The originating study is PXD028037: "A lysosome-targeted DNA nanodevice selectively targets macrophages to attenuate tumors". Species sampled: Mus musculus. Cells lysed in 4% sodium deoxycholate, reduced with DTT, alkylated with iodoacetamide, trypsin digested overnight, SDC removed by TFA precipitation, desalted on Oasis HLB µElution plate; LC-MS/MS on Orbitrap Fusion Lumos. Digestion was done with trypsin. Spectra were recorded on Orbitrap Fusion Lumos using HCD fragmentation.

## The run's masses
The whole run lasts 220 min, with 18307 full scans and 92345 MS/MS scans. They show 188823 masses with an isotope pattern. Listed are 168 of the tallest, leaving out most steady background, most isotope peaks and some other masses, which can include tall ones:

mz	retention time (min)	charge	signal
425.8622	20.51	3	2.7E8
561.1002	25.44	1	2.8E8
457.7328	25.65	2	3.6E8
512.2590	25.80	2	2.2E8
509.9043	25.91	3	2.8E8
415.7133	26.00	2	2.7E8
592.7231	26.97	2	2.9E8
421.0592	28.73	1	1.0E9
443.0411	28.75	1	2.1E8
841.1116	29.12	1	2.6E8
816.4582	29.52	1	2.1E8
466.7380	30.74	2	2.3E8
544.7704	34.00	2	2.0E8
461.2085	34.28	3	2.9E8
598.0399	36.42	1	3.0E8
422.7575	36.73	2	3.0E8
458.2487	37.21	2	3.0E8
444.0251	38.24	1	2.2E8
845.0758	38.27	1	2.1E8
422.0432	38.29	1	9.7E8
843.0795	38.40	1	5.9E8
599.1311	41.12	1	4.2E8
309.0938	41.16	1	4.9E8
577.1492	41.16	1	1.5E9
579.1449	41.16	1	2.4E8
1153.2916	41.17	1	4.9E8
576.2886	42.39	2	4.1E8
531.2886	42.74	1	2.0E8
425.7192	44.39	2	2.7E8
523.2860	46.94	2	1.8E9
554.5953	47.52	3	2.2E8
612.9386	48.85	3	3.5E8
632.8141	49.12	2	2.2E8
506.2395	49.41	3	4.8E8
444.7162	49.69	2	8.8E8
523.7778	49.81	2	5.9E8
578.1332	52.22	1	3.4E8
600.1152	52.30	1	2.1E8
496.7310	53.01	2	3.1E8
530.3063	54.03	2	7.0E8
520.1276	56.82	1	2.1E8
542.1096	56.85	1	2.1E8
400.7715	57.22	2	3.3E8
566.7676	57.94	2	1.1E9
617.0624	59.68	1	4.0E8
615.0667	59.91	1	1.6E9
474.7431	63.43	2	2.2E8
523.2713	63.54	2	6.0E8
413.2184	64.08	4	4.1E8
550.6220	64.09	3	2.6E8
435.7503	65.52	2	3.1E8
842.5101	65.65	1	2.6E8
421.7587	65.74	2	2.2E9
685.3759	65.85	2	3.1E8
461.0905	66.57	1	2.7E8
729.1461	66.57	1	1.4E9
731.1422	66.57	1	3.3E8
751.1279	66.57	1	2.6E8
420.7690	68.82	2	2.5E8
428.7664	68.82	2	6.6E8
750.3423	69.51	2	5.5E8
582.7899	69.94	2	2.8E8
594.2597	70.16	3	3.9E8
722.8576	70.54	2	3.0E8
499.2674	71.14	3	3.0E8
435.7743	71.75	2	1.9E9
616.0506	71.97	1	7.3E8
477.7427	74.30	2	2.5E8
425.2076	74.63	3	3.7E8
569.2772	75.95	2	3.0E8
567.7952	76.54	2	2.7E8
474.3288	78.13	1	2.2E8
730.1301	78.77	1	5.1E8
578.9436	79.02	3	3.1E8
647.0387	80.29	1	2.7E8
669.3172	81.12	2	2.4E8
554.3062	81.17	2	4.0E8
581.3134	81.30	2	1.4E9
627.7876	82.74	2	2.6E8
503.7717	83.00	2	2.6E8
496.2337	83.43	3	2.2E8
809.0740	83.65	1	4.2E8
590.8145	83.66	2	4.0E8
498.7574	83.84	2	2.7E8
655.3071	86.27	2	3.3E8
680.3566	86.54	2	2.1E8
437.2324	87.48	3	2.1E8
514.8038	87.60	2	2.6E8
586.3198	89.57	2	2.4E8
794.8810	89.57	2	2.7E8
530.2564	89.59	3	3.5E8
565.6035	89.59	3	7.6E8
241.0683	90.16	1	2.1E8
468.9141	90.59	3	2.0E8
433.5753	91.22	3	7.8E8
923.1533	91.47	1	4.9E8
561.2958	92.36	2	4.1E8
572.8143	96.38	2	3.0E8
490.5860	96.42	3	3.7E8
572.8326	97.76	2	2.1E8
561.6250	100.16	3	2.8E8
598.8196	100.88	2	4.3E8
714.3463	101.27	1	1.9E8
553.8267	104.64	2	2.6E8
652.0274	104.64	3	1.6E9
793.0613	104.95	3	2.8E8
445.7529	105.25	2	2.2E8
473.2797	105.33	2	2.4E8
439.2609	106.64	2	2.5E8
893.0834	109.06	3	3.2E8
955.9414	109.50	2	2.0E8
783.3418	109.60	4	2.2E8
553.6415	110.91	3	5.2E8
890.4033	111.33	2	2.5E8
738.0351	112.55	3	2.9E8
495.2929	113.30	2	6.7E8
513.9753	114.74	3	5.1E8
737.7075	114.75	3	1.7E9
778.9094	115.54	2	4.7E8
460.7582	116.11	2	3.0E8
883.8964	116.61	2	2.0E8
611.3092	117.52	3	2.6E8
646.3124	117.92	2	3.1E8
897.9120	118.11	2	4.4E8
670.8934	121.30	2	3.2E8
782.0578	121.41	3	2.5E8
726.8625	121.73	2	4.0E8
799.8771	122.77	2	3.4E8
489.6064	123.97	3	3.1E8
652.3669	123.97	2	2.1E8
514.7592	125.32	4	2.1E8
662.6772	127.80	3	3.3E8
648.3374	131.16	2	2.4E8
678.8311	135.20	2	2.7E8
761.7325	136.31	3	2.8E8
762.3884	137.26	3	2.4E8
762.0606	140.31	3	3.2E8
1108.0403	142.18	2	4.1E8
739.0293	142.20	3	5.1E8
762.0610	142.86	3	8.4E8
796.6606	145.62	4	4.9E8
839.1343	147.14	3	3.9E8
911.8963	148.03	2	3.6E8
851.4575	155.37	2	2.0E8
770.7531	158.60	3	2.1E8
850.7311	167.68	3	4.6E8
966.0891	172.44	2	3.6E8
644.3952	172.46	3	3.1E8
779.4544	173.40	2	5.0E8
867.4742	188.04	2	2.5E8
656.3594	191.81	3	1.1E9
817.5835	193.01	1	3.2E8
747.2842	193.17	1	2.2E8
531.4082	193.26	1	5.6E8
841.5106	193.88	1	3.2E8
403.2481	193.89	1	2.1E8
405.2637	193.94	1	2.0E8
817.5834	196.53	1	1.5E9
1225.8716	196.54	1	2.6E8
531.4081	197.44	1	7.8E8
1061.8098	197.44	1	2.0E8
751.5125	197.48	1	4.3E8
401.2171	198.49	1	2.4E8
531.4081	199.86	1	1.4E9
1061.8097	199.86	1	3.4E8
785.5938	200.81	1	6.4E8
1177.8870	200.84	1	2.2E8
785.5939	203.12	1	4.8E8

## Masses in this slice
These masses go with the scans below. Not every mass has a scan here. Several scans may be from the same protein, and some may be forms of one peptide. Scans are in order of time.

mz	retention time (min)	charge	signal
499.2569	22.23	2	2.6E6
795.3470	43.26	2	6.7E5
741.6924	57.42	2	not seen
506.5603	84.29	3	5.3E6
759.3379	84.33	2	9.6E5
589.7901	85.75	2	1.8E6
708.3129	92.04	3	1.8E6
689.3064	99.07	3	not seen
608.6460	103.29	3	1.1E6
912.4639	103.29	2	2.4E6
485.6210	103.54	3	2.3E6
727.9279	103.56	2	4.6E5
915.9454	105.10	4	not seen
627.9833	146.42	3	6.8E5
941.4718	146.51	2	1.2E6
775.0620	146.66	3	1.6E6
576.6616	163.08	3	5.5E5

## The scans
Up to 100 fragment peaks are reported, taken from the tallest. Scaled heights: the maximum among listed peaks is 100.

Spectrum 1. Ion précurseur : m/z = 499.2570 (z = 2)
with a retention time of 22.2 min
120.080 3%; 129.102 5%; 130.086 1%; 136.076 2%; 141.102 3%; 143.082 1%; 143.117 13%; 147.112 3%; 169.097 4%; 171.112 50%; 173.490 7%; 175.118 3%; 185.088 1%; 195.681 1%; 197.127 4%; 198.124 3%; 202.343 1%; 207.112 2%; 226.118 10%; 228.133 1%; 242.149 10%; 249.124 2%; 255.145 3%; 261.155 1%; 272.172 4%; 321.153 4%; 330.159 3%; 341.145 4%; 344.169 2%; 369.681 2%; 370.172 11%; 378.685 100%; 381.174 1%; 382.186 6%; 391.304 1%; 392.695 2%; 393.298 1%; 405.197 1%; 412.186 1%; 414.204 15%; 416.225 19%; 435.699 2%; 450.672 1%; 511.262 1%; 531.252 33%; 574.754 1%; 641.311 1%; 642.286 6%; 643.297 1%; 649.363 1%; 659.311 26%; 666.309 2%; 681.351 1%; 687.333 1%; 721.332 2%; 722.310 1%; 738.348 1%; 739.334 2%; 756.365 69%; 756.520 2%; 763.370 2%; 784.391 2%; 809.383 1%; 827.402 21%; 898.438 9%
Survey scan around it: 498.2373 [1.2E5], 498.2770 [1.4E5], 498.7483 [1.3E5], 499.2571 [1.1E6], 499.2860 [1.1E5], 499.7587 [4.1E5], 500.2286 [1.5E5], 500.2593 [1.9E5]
Assigned peaks:
  141.102 internal AP-CO
  143.082 internal AA
  143.117 a2
  169.097 internal AP
  171.112 b2
  175.118 y1
  198.124 internal PQ-CO
  226.118 internal PQ
  242.149 b3
  255.145 y2-NH3
  272.172 y2
  321.153 y6-H2O 2+
  330.159 y6 2+
  341.145 internal PQD
  369.681 y7-H2O 2+
  370.172 y7-NH3 2+
  378.685 y7 2+
  405.197 y8-H2O 2+
  412.186 internal APQD
  414.204 y8 2+
  416.225 y4
  531.252 y5
  642.286 y6-NH3
  659.311 y6
  738.348 y7-H2O
  739.334 y7-NH3
  756.365 y7
  809.383 y8-H2O
  827.402 y8
  898.438 y9
Top hit: VAAPQDGSPR - almost certain

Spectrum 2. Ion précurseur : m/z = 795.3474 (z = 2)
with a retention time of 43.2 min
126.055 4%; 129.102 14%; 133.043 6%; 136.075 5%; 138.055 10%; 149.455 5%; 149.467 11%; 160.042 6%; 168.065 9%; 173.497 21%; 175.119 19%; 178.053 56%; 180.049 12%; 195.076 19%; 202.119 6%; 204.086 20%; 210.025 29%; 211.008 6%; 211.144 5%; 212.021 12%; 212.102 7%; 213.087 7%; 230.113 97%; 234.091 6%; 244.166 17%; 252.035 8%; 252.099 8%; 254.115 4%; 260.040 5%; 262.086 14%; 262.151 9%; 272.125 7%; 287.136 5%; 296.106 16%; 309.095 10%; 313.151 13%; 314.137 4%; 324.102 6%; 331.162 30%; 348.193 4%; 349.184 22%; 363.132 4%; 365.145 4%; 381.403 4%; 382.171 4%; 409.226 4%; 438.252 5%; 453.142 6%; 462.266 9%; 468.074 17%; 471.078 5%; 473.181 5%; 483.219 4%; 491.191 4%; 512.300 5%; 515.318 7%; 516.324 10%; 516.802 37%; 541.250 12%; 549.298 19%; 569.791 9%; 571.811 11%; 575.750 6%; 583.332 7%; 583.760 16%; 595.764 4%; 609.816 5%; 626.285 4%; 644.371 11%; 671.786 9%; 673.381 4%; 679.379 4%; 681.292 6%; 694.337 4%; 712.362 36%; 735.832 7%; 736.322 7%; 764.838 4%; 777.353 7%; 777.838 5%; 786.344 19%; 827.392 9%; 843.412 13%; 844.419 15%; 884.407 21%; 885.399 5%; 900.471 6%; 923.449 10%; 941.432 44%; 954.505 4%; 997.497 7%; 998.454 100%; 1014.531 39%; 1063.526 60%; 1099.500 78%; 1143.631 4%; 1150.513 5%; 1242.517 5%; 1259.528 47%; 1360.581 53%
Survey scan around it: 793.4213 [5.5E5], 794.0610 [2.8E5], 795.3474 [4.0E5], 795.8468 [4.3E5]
Assigned peaks:
  133.043 imm C(cam)
  136.075 imm Y
  175.119 y1
  202.119 a2
  212.102 b2-H2O
  213.087 b2-NH3
  230.113 b2
  234.091 internal TC(cam)-CO
  262.086 internal TC(cam)
  262.151 y2
  313.151 b3-H2O
  314.137 b3-NH3
  331.162 b3
  349.184 y3
  363.132 internal TC(cam)T
  462.266 y4
  473.181 b4-H2O
  491.191 b4
  541.250 y11-H2O 2+
  549.298 y5
  671.786 y13-H2O 2+
  712.362 y6
  786.344 precursor-H2O 2+
  827.392 y7
  884.407 y8
  941.432 y9
  998.454 y10
  1099.500 y11
  1242.517 y12-NH3
  1259.528 y12
  1360.581 y13
Top hit: TQTC(cam)TGGGDYSLSSR - almost certain

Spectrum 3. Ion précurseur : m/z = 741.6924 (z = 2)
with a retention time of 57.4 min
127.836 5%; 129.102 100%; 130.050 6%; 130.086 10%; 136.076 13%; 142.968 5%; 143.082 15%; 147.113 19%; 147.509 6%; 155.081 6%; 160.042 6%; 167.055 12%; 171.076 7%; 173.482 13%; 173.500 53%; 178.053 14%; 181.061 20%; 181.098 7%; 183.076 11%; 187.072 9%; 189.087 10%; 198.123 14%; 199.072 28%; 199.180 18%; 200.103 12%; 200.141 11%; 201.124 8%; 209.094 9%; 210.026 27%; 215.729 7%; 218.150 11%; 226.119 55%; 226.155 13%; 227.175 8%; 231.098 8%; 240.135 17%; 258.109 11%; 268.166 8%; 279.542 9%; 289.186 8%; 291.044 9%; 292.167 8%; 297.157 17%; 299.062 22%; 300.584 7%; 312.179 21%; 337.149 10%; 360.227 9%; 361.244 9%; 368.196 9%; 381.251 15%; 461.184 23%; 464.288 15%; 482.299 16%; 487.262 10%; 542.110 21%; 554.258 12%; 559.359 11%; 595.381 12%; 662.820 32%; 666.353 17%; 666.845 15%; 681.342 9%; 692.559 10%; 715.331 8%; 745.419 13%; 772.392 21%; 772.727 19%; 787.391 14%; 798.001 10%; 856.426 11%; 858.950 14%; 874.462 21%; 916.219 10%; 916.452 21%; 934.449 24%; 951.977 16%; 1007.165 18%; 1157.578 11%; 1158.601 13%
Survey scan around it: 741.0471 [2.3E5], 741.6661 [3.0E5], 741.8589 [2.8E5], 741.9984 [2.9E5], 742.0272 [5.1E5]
Assigned peaks: -
Top hit: not identified

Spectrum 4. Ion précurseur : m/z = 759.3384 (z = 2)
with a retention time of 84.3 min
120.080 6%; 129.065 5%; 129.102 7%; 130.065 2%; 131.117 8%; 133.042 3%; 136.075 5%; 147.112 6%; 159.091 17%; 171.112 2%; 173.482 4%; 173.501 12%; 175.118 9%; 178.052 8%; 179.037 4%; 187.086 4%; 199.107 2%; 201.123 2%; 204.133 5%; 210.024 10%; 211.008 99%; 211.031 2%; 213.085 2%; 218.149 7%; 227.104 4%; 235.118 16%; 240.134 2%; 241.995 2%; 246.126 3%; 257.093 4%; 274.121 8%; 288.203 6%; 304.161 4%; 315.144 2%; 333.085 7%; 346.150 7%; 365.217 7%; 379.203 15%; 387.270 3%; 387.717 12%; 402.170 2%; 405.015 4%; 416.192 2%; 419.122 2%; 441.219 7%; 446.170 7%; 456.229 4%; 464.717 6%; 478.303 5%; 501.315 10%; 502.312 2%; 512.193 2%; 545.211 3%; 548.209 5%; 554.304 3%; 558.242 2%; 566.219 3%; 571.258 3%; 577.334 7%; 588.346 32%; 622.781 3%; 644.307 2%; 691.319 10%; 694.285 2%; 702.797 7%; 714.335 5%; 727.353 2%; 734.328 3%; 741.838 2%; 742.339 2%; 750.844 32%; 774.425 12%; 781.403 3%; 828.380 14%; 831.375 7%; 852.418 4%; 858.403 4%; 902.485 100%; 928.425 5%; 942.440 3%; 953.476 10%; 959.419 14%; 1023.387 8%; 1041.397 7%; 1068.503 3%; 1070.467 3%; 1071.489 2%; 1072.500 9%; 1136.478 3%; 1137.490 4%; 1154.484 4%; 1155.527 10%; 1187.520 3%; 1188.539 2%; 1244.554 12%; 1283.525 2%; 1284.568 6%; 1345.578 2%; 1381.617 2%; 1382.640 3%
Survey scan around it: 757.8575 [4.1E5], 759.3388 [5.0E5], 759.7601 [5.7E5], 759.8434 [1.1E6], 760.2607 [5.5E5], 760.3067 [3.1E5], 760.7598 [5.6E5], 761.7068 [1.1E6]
Assigned peaks:
  133.042 imm C(cam)
  175.118 y1
  246.126 a2
  274.121 b2
  304.161 y2
  441.219 y3
  446.170 b4
  554.304 y4
  622.781 y10 2+
  694.285 y11-NH3 2+
  702.797 y11 2+
  714.335 y5
  828.380 y6
  959.419 y7
  1072.500 y8
  1187.520 y9
  1244.554 y10
Top hit: LC(cam)GDLMNC(cam)LHER - highly likely

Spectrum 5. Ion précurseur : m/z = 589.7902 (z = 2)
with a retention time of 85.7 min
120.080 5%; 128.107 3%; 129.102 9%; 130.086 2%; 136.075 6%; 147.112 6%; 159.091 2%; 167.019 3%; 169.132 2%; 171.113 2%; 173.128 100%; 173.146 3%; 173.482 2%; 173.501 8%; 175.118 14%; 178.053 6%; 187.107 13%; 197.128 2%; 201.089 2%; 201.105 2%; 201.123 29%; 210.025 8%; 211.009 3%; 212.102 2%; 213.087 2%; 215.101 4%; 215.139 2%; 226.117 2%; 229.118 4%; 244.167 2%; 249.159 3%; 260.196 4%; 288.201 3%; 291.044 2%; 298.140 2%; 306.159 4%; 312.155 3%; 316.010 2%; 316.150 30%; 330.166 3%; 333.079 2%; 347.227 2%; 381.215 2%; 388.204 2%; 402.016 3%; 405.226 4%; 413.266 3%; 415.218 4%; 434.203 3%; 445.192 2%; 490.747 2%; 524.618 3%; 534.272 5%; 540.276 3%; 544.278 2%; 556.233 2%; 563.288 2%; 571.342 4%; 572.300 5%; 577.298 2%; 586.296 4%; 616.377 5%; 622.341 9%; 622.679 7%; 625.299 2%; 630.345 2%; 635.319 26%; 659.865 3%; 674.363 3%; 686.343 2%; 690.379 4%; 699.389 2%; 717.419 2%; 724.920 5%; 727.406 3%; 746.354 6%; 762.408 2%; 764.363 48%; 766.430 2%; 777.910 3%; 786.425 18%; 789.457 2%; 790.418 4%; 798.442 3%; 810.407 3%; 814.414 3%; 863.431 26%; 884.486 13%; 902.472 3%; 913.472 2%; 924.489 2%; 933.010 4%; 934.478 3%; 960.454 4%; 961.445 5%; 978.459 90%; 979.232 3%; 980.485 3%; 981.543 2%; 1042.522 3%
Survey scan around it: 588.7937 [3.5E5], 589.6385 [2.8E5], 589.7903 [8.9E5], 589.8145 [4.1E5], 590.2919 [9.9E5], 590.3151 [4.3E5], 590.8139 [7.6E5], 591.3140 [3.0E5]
Assigned peaks:
  173.128 a2
  175.118 y1
  187.107 internal DV-CO
  201.123 b2
  215.101 internal DV
  229.118 internal ID
  298.140 b3-H2O
  306.159 y2
  312.155 internal VET-H2O
  316.150 b3
  330.166 internal VET
  388.204 y3-NH3
  405.226 y3
  415.218 b4
  445.192 internal DVET
  534.272 y4
  635.319 y5
  746.354 y6-H2O
  764.363 y6
  863.431 y7
  960.454 y8-H2O
  961.445 y8-NH3
  978.459 y8
Top hit: SIDVETEVMR - almost certain

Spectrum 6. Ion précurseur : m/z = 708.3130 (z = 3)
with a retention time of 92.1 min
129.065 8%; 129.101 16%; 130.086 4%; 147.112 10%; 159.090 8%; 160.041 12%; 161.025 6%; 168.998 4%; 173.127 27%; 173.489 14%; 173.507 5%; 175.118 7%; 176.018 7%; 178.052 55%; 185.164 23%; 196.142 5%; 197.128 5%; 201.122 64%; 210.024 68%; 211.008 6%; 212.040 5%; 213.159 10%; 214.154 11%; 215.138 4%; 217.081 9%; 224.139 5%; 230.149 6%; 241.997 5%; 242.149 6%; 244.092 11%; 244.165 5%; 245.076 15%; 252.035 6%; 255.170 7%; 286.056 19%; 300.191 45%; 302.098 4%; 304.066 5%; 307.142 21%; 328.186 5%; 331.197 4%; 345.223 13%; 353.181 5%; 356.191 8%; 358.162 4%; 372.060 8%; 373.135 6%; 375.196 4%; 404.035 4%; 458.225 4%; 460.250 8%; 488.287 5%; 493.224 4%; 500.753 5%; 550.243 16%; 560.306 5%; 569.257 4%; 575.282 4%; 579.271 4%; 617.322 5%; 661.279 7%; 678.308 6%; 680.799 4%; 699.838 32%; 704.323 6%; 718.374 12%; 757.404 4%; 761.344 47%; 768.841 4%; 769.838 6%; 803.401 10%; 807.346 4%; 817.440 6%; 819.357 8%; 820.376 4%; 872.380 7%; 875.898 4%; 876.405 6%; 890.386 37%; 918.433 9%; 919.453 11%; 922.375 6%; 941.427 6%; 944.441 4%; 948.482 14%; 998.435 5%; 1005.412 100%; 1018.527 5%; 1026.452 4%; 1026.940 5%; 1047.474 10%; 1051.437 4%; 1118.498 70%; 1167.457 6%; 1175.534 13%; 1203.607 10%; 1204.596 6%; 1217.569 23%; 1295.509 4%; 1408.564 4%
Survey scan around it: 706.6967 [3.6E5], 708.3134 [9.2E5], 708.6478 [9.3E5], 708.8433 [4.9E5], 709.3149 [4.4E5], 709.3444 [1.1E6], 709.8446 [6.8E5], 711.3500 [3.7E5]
Assigned peaks:
  129.065 b2
  129.101 y1-H2O
  130.086 y1-NH3
  147.112 y1
  159.090 imm W
  244.092 b3
  307.142 y2
  373.135 b4
  493.224 y3
  550.243 y4
  569.257 b6-H2O
  661.279 y5-NH3
  678.308 y5
  768.841 y12 2+
  807.346 y6
  819.357 y13 2+
  875.898 y14 2+
  876.405 y14 2+ M+1
  922.375 y7
  1026.452 y17 2+
  1295.509 y10
  1408.564 y11
Top hit: AGDELTKIEDEDEQGWC(cam)K - highly likely
Probably co-isolated: VLGQVSC(cam)ELVSPK, charge 2, m/z 708.38; its peaks: b2 213.159, y2 244.165, y3 331.197, y8 919.453, y9 1018.527, y11 1203.607

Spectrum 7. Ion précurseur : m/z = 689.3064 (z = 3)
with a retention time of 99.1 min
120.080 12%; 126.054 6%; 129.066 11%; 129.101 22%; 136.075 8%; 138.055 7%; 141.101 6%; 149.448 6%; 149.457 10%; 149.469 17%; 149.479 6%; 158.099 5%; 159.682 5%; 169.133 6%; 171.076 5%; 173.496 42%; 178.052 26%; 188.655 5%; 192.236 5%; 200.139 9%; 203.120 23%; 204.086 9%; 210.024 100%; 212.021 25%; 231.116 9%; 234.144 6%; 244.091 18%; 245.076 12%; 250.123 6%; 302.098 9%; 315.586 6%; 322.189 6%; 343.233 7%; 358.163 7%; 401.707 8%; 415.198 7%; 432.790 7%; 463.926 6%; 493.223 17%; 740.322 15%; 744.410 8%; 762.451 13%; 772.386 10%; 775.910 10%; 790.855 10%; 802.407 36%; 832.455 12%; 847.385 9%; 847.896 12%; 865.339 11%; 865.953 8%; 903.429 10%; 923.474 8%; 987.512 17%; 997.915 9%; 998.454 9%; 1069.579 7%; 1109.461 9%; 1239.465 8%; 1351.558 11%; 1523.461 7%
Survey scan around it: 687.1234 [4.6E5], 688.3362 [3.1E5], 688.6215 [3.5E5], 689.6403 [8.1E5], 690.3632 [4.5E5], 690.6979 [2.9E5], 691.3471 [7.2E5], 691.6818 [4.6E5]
Against scan 6, the neutral mass is about 57.02 Da lighter. Shared peaks include scan 6's b2 and b3. Moved by the same mass, divided by the ion's charge: that scan's y2 to 250.123, y4 to 493.223, y7 to 865.339, y11 to 1351.558, y12 2+ to 740.322.
Assigned peaks:
  129.066 b2
  129.101 y1-H2O
  244.091 b3
  250.123 y2
  493.223 y4
  740.322 y12 2+
  790.855 y13 2+
  847.385 y14 2+
  865.339 y7
  1351.558 y11
Top hit: AGDELTKIEDEDEQGWCK - highly likely

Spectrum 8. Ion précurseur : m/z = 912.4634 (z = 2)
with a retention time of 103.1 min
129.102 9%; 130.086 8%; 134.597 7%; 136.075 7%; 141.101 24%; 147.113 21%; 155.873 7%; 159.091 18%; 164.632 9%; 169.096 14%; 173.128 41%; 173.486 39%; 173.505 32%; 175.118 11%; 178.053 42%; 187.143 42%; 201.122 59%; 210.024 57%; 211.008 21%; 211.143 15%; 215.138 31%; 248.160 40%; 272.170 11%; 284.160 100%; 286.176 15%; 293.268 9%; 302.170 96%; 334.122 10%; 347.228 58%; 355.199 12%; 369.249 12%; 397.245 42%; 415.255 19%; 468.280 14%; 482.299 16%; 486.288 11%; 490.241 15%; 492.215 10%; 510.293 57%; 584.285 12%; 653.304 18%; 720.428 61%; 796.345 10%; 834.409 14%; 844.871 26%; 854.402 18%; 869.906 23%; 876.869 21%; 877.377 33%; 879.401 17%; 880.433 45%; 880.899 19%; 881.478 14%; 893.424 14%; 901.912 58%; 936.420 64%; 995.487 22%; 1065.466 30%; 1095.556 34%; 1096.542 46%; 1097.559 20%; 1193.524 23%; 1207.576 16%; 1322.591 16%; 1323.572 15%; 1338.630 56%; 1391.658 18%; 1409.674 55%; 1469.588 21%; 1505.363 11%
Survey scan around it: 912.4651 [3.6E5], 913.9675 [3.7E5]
Assigned peaks:
  129.102 y1-H2O
  130.086 y1-NH3
  136.075 imm Y
  147.113 y1
  173.128 a2
  187.143 internal IT-CO
  201.122 b2
  211.143 internal PL
  215.138 internal IT
  248.160 y2
  284.160 b3-H2O
  286.176 internal TIA
  302.170 b3
  347.228 y3
  397.245 b4-H2O
  415.255 b4
  468.280 b5-H2O
  486.288 b5
  510.293 y4
  720.428 y6
  995.487 y8
  1096.542 y9
  1207.576 y10-NH3
  1338.630 y11
  1391.658 y12-H2O
  1409.674 y12
Top hit: SITIANQTN(deam)C(cam)PLYVTK - almost certain

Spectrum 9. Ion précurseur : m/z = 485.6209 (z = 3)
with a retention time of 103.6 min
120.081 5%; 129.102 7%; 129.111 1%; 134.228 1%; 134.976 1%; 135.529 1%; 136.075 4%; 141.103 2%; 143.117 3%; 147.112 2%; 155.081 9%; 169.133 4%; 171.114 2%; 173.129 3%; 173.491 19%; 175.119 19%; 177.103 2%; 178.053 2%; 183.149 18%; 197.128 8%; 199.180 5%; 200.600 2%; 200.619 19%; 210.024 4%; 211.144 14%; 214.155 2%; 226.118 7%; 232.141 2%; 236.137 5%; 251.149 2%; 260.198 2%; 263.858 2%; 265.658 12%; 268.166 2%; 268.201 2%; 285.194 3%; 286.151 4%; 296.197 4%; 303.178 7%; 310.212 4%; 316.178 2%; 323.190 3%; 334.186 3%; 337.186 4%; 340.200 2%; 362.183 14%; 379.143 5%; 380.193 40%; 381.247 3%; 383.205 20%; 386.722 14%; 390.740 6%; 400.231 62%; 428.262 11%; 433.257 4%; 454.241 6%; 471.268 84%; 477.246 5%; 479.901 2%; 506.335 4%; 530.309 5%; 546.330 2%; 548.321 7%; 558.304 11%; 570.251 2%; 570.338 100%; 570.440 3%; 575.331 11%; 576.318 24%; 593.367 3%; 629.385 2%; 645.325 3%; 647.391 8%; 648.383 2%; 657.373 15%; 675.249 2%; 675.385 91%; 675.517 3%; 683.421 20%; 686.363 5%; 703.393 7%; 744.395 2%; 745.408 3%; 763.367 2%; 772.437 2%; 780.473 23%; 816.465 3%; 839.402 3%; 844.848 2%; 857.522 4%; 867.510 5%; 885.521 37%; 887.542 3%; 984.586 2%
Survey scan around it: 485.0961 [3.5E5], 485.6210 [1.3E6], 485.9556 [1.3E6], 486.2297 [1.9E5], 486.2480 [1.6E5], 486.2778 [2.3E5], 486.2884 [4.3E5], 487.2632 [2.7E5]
Assigned peaks:
  143.117 internal VA-CO
  169.133 internal PV-CO
  171.114 internal VA
  175.119 y1
  183.149 internal PL-CO
  197.128 internal PV
  200.619 y3 2+
  211.144 internal PL
  226.118 internal PQ
  236.137 y4 2+
  251.149 internal LH
  268.166 internal VAP
  286.151 y2-NH3
  296.197 internal PVV
  303.178 y2
  310.212 internal VPL
  334.186 internal HPV
  362.183 b3-H2O
  380.193 b3
  381.247 internal PLVA
  383.205 y3-NH3
  386.722 b7 2+
  390.740 y7 2+
  400.231 y3
  433.257 internal HPVV
  454.241 y4-NH3
  471.268 y4
  477.246 b4
  506.335 internal PVVPL
  548.321 a5
  558.304 b5-H2O
  570.338 y5
  576.318 b5
  647.391 a6
  657.373 b6-H2O
  675.385 b6
  683.421 y6
  772.437 b7
  780.473 y7
  857.522 a8
  867.510 b8-H2O
  885.521 b8
  984.586 b9
Top hit: ELHPVVPLVAPQR - almost certain

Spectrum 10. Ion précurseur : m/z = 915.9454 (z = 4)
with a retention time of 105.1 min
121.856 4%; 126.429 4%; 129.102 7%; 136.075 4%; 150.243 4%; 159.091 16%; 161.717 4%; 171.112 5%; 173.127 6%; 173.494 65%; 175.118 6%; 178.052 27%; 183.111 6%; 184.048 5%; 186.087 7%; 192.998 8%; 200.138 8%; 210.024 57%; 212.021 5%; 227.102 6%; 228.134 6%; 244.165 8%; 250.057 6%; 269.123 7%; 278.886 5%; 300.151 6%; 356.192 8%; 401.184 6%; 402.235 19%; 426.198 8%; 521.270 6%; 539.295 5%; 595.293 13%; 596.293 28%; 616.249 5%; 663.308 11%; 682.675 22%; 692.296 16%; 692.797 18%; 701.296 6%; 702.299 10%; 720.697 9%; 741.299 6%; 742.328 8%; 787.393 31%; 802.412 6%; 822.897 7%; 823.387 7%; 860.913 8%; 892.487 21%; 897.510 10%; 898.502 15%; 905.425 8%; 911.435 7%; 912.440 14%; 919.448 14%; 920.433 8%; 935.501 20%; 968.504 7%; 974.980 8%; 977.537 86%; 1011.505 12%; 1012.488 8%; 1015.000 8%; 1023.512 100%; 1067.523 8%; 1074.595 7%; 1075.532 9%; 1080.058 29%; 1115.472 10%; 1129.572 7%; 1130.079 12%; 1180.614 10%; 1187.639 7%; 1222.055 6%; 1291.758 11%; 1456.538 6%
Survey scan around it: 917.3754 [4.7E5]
Assigned peaks: -
Top hit: no reliable match

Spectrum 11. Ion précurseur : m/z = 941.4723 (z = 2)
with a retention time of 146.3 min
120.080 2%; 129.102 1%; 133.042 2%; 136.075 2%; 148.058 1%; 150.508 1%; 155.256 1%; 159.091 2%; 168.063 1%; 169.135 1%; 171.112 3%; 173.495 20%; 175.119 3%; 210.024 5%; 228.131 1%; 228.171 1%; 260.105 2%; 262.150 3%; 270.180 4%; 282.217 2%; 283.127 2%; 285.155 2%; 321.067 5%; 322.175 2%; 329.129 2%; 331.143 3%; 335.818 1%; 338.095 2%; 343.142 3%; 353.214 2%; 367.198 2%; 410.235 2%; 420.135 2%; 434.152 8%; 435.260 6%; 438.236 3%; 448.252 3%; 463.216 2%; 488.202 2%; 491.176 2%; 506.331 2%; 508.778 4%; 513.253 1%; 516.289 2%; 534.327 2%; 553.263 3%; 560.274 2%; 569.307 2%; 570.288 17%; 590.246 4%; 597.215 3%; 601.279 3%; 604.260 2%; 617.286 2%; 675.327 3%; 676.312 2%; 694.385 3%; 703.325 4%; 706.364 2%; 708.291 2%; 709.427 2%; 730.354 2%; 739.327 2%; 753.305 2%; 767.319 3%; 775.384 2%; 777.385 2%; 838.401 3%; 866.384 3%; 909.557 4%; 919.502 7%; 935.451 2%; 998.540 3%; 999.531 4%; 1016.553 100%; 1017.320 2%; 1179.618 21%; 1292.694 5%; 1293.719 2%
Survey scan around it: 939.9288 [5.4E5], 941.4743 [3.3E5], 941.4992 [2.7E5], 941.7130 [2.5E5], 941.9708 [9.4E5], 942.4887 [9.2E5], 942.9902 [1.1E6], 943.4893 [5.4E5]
Assigned peaks:
  120.080 imm F
  133.042 imm C(cam)
  136.075 imm Y
  171.112 b2
  175.119 y1
  260.105 internal VC(cam)
  262.150 y2
  270.180 b3
  321.067 internal C(cam)C(cam)
  420.135 internal VC(cam)C(cam)
  434.152 internal C(cam)C(cam)L
  448.252 y4
  508.778 y10 2+
  569.307 internal PPGAFV
  590.246 b5
  597.215 internal C(cam)C(cam)LY
  675.327 a6
  694.385 y6
  703.325 b6
  866.384 b7
  919.502 y9
  998.540 y10-H2O
  999.531 y10-NH3
  1016.553 y10
  1179.618 y11
  1292.694 y12
Top hit: GLVC(cam)C(cam)LYPPGAFVSVSR - almost certain

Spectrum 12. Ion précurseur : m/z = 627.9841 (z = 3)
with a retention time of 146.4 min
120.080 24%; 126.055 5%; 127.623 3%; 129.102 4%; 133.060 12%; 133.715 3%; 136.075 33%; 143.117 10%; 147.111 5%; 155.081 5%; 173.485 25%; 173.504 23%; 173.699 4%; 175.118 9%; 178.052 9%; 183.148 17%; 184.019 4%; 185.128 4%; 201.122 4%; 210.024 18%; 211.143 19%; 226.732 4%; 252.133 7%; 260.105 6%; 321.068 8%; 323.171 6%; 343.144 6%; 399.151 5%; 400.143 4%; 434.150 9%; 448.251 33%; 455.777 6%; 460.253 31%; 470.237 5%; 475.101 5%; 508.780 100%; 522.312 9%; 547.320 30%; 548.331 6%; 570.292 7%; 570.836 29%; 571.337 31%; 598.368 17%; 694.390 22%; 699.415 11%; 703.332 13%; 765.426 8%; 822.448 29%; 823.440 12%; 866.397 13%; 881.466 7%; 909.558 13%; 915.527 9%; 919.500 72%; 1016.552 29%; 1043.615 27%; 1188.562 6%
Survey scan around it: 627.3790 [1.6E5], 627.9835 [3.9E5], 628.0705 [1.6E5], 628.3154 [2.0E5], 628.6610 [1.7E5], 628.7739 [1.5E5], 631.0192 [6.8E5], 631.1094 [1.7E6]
Same neutral mass as scan 11, at another charge and at about the same time. Shared peaks include scan 11's b6, b7, y1, y4, y6, y9, y10 and y10 2+.
Assigned peaks:
  120.080 imm F
  136.075 imm Y
  143.117 a2
  155.081 internal PG
  175.118 y1
  252.133 internal PPG
  260.105 internal VC(cam)
  321.068 internal C(cam)C(cam)
  323.171 internal PPGA
  434.150 internal C(cam)C(cam)L
  448.251 y4
  460.253 y9 2+
  470.237 internal PPGAF
  508.780 y10 2+
  547.320 y5
  694.390 y6
  703.332 b6
  765.426 y7
  822.448 y8
  866.397 b7
  919.500 y9
  1016.552 y10
  1188.562 b11
Top hit: GLVC(cam)C(cam)LYPPGAFVSVSR - almost certain

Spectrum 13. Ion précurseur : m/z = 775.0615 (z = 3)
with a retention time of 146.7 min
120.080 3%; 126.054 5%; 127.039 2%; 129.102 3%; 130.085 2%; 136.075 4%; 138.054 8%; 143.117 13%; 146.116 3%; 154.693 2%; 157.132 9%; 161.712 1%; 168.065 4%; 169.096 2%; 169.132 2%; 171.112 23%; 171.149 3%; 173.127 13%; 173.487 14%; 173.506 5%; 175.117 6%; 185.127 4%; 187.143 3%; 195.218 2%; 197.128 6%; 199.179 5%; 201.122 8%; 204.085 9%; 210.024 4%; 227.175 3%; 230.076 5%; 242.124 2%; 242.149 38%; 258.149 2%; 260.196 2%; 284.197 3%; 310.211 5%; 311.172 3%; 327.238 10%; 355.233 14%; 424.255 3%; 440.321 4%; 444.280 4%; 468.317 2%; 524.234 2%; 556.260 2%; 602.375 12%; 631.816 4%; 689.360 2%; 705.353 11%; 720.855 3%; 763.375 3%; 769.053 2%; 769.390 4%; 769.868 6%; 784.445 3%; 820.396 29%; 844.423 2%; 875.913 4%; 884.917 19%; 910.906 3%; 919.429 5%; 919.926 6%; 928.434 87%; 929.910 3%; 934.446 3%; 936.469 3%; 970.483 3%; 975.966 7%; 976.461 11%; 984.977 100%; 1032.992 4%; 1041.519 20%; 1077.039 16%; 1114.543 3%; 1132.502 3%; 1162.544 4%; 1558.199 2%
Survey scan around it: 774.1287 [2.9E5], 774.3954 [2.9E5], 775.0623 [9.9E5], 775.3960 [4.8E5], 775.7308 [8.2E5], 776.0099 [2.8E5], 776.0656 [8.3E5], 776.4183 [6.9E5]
Assigned peaks:
  120.080 imm F
  143.117 a2
  157.132 internal LA-CO
  171.112 b2
  173.127 internal LS-CO
  175.117 y1
  185.127 internal LA
  199.179 internal IL-CO
  201.122 internal LS
  227.175 internal IL
  230.076 internal ND
  242.149 b3
  327.238 a4
  355.233 b4
  440.321 a5
  468.317 b5
  602.375 y5
  631.816 y11 2+
  705.353 y12 2+
  769.053 precursor-H2O 3+
  769.390 precursor-NH3 3+
  769.868 y13 2+
  820.396 y14 2+
  875.913 y15-H2O 2+
  884.917 y15 2+
  919.429 y16-H2O 2+
  919.926 y16-NH3 2+
  928.434 y16 2+
  975.966 y17-H2O 2+
  976.461 y17-NH3 2+
  984.977 y17 2+
  1032.992 y18-NH3 2+
  1041.519 y18 2+
  1077.039 y19 2+
  1132.502 y10-NH3
Top hit: GLAILSETEFLSC(cam)ANDASIRR - almost certain

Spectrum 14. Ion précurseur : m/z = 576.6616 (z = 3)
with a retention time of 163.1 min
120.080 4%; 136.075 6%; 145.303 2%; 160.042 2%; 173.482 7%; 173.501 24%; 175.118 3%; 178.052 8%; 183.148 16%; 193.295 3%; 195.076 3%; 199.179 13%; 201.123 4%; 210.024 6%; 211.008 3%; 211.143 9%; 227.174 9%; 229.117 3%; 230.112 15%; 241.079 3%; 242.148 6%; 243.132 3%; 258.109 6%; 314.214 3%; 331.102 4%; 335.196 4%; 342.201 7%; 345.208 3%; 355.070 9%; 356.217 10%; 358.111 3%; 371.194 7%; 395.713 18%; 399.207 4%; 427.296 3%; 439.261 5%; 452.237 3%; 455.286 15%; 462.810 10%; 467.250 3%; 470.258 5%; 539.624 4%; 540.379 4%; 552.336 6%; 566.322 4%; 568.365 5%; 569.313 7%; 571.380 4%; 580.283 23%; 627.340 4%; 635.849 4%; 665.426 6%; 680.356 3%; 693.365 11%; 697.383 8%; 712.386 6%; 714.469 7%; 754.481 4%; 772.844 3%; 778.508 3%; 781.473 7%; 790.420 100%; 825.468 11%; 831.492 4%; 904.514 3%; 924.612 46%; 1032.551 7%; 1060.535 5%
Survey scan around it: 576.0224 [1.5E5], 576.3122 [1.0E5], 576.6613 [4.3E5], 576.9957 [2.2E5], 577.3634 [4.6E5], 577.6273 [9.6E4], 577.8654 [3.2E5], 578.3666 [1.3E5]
Assigned peaks:
  136.075 imm Y
  175.118 y1
  183.148 internal LP-CO
  199.179 a2
  201.123 internal EV-CO
  211.143 internal LP
  227.174 b2
  229.117 internal EV
  230.112 internal QE-CO
  242.148 internal LQ
  243.132 internal LE
  258.109 internal QE
  342.201 internal LEV
  356.217 b3
  371.194 internal LQE
  395.713 y6 2+
  455.286 b4
  470.258 internal EVLQ
  568.365 b5
  580.283 y4
  693.365 y5
  790.420 y6
  825.468 b7
  1032.551 y8
Top hit: ILEVLQELPIQNYR - almost certain

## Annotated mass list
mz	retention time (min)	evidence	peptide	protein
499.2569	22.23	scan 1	VAAPQDGSPR	Sra1
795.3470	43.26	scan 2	TQTC(cam)TGGGDYSLSSR	Arhgap30
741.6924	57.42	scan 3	unassigned	-
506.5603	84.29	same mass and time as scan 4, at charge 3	LC(cam)GDLMNC(cam)LHER	Pacsin2
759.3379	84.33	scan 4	LC(cam)GDLMNC(cam)LHER	Pacsin2
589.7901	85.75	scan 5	SIDVETEVMR	Arhgap30
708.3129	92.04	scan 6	AGDELTKIEDEDEQGWC(cam)K	Pacsin2
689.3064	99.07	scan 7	AGDELTKIEDEDEQGWCK	Pacsin2
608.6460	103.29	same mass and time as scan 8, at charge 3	SITIANQTN(deam)C(cam)PLYVTK	Dpysl2
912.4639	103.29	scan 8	SITIANQTN(deam)C(cam)PLYVTK	Dpysl2
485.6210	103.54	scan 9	ELHPVVPLVAPQR	Arhgap30
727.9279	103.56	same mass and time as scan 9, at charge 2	ELHPVVPLVAPQR	Arhgap30
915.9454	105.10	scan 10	unassigned	-
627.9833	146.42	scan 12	GLVC(cam)C(cam)LYPPGAFVSVSR	Plaa
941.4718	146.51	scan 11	GLVC(cam)C(cam)LYPPGAFVSVSR	Plaa
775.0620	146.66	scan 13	GLAILSETEFLSC(cam)ANDASIRR	Plaa
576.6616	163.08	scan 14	ILEVLQELPIQNYR	Arhgap30

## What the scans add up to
- Scans 2, 5, 9 and 14: 4 peptides of Rho GTPase-activating protein 30 (Arhgap30, Q640N3). These scans cover residues 130-143, 842-851, 1018-1032 and 1072-1084 of its 1101 residues.
- Scans 4, 6 and 7: 2 peptides of Protein kinase C and casein kinase substrate in neurons protein 2 (Pacsin2, Q9WVE8). These scans cover residues 37-48 and 449-466 of its 486 residues.
- Scans 11, 12 and 13: 2 peptides of Phospholipase A-2-activating protein (Plaa, P27612). These scans cover residues 23-39 and 196-216 of its 794 residues.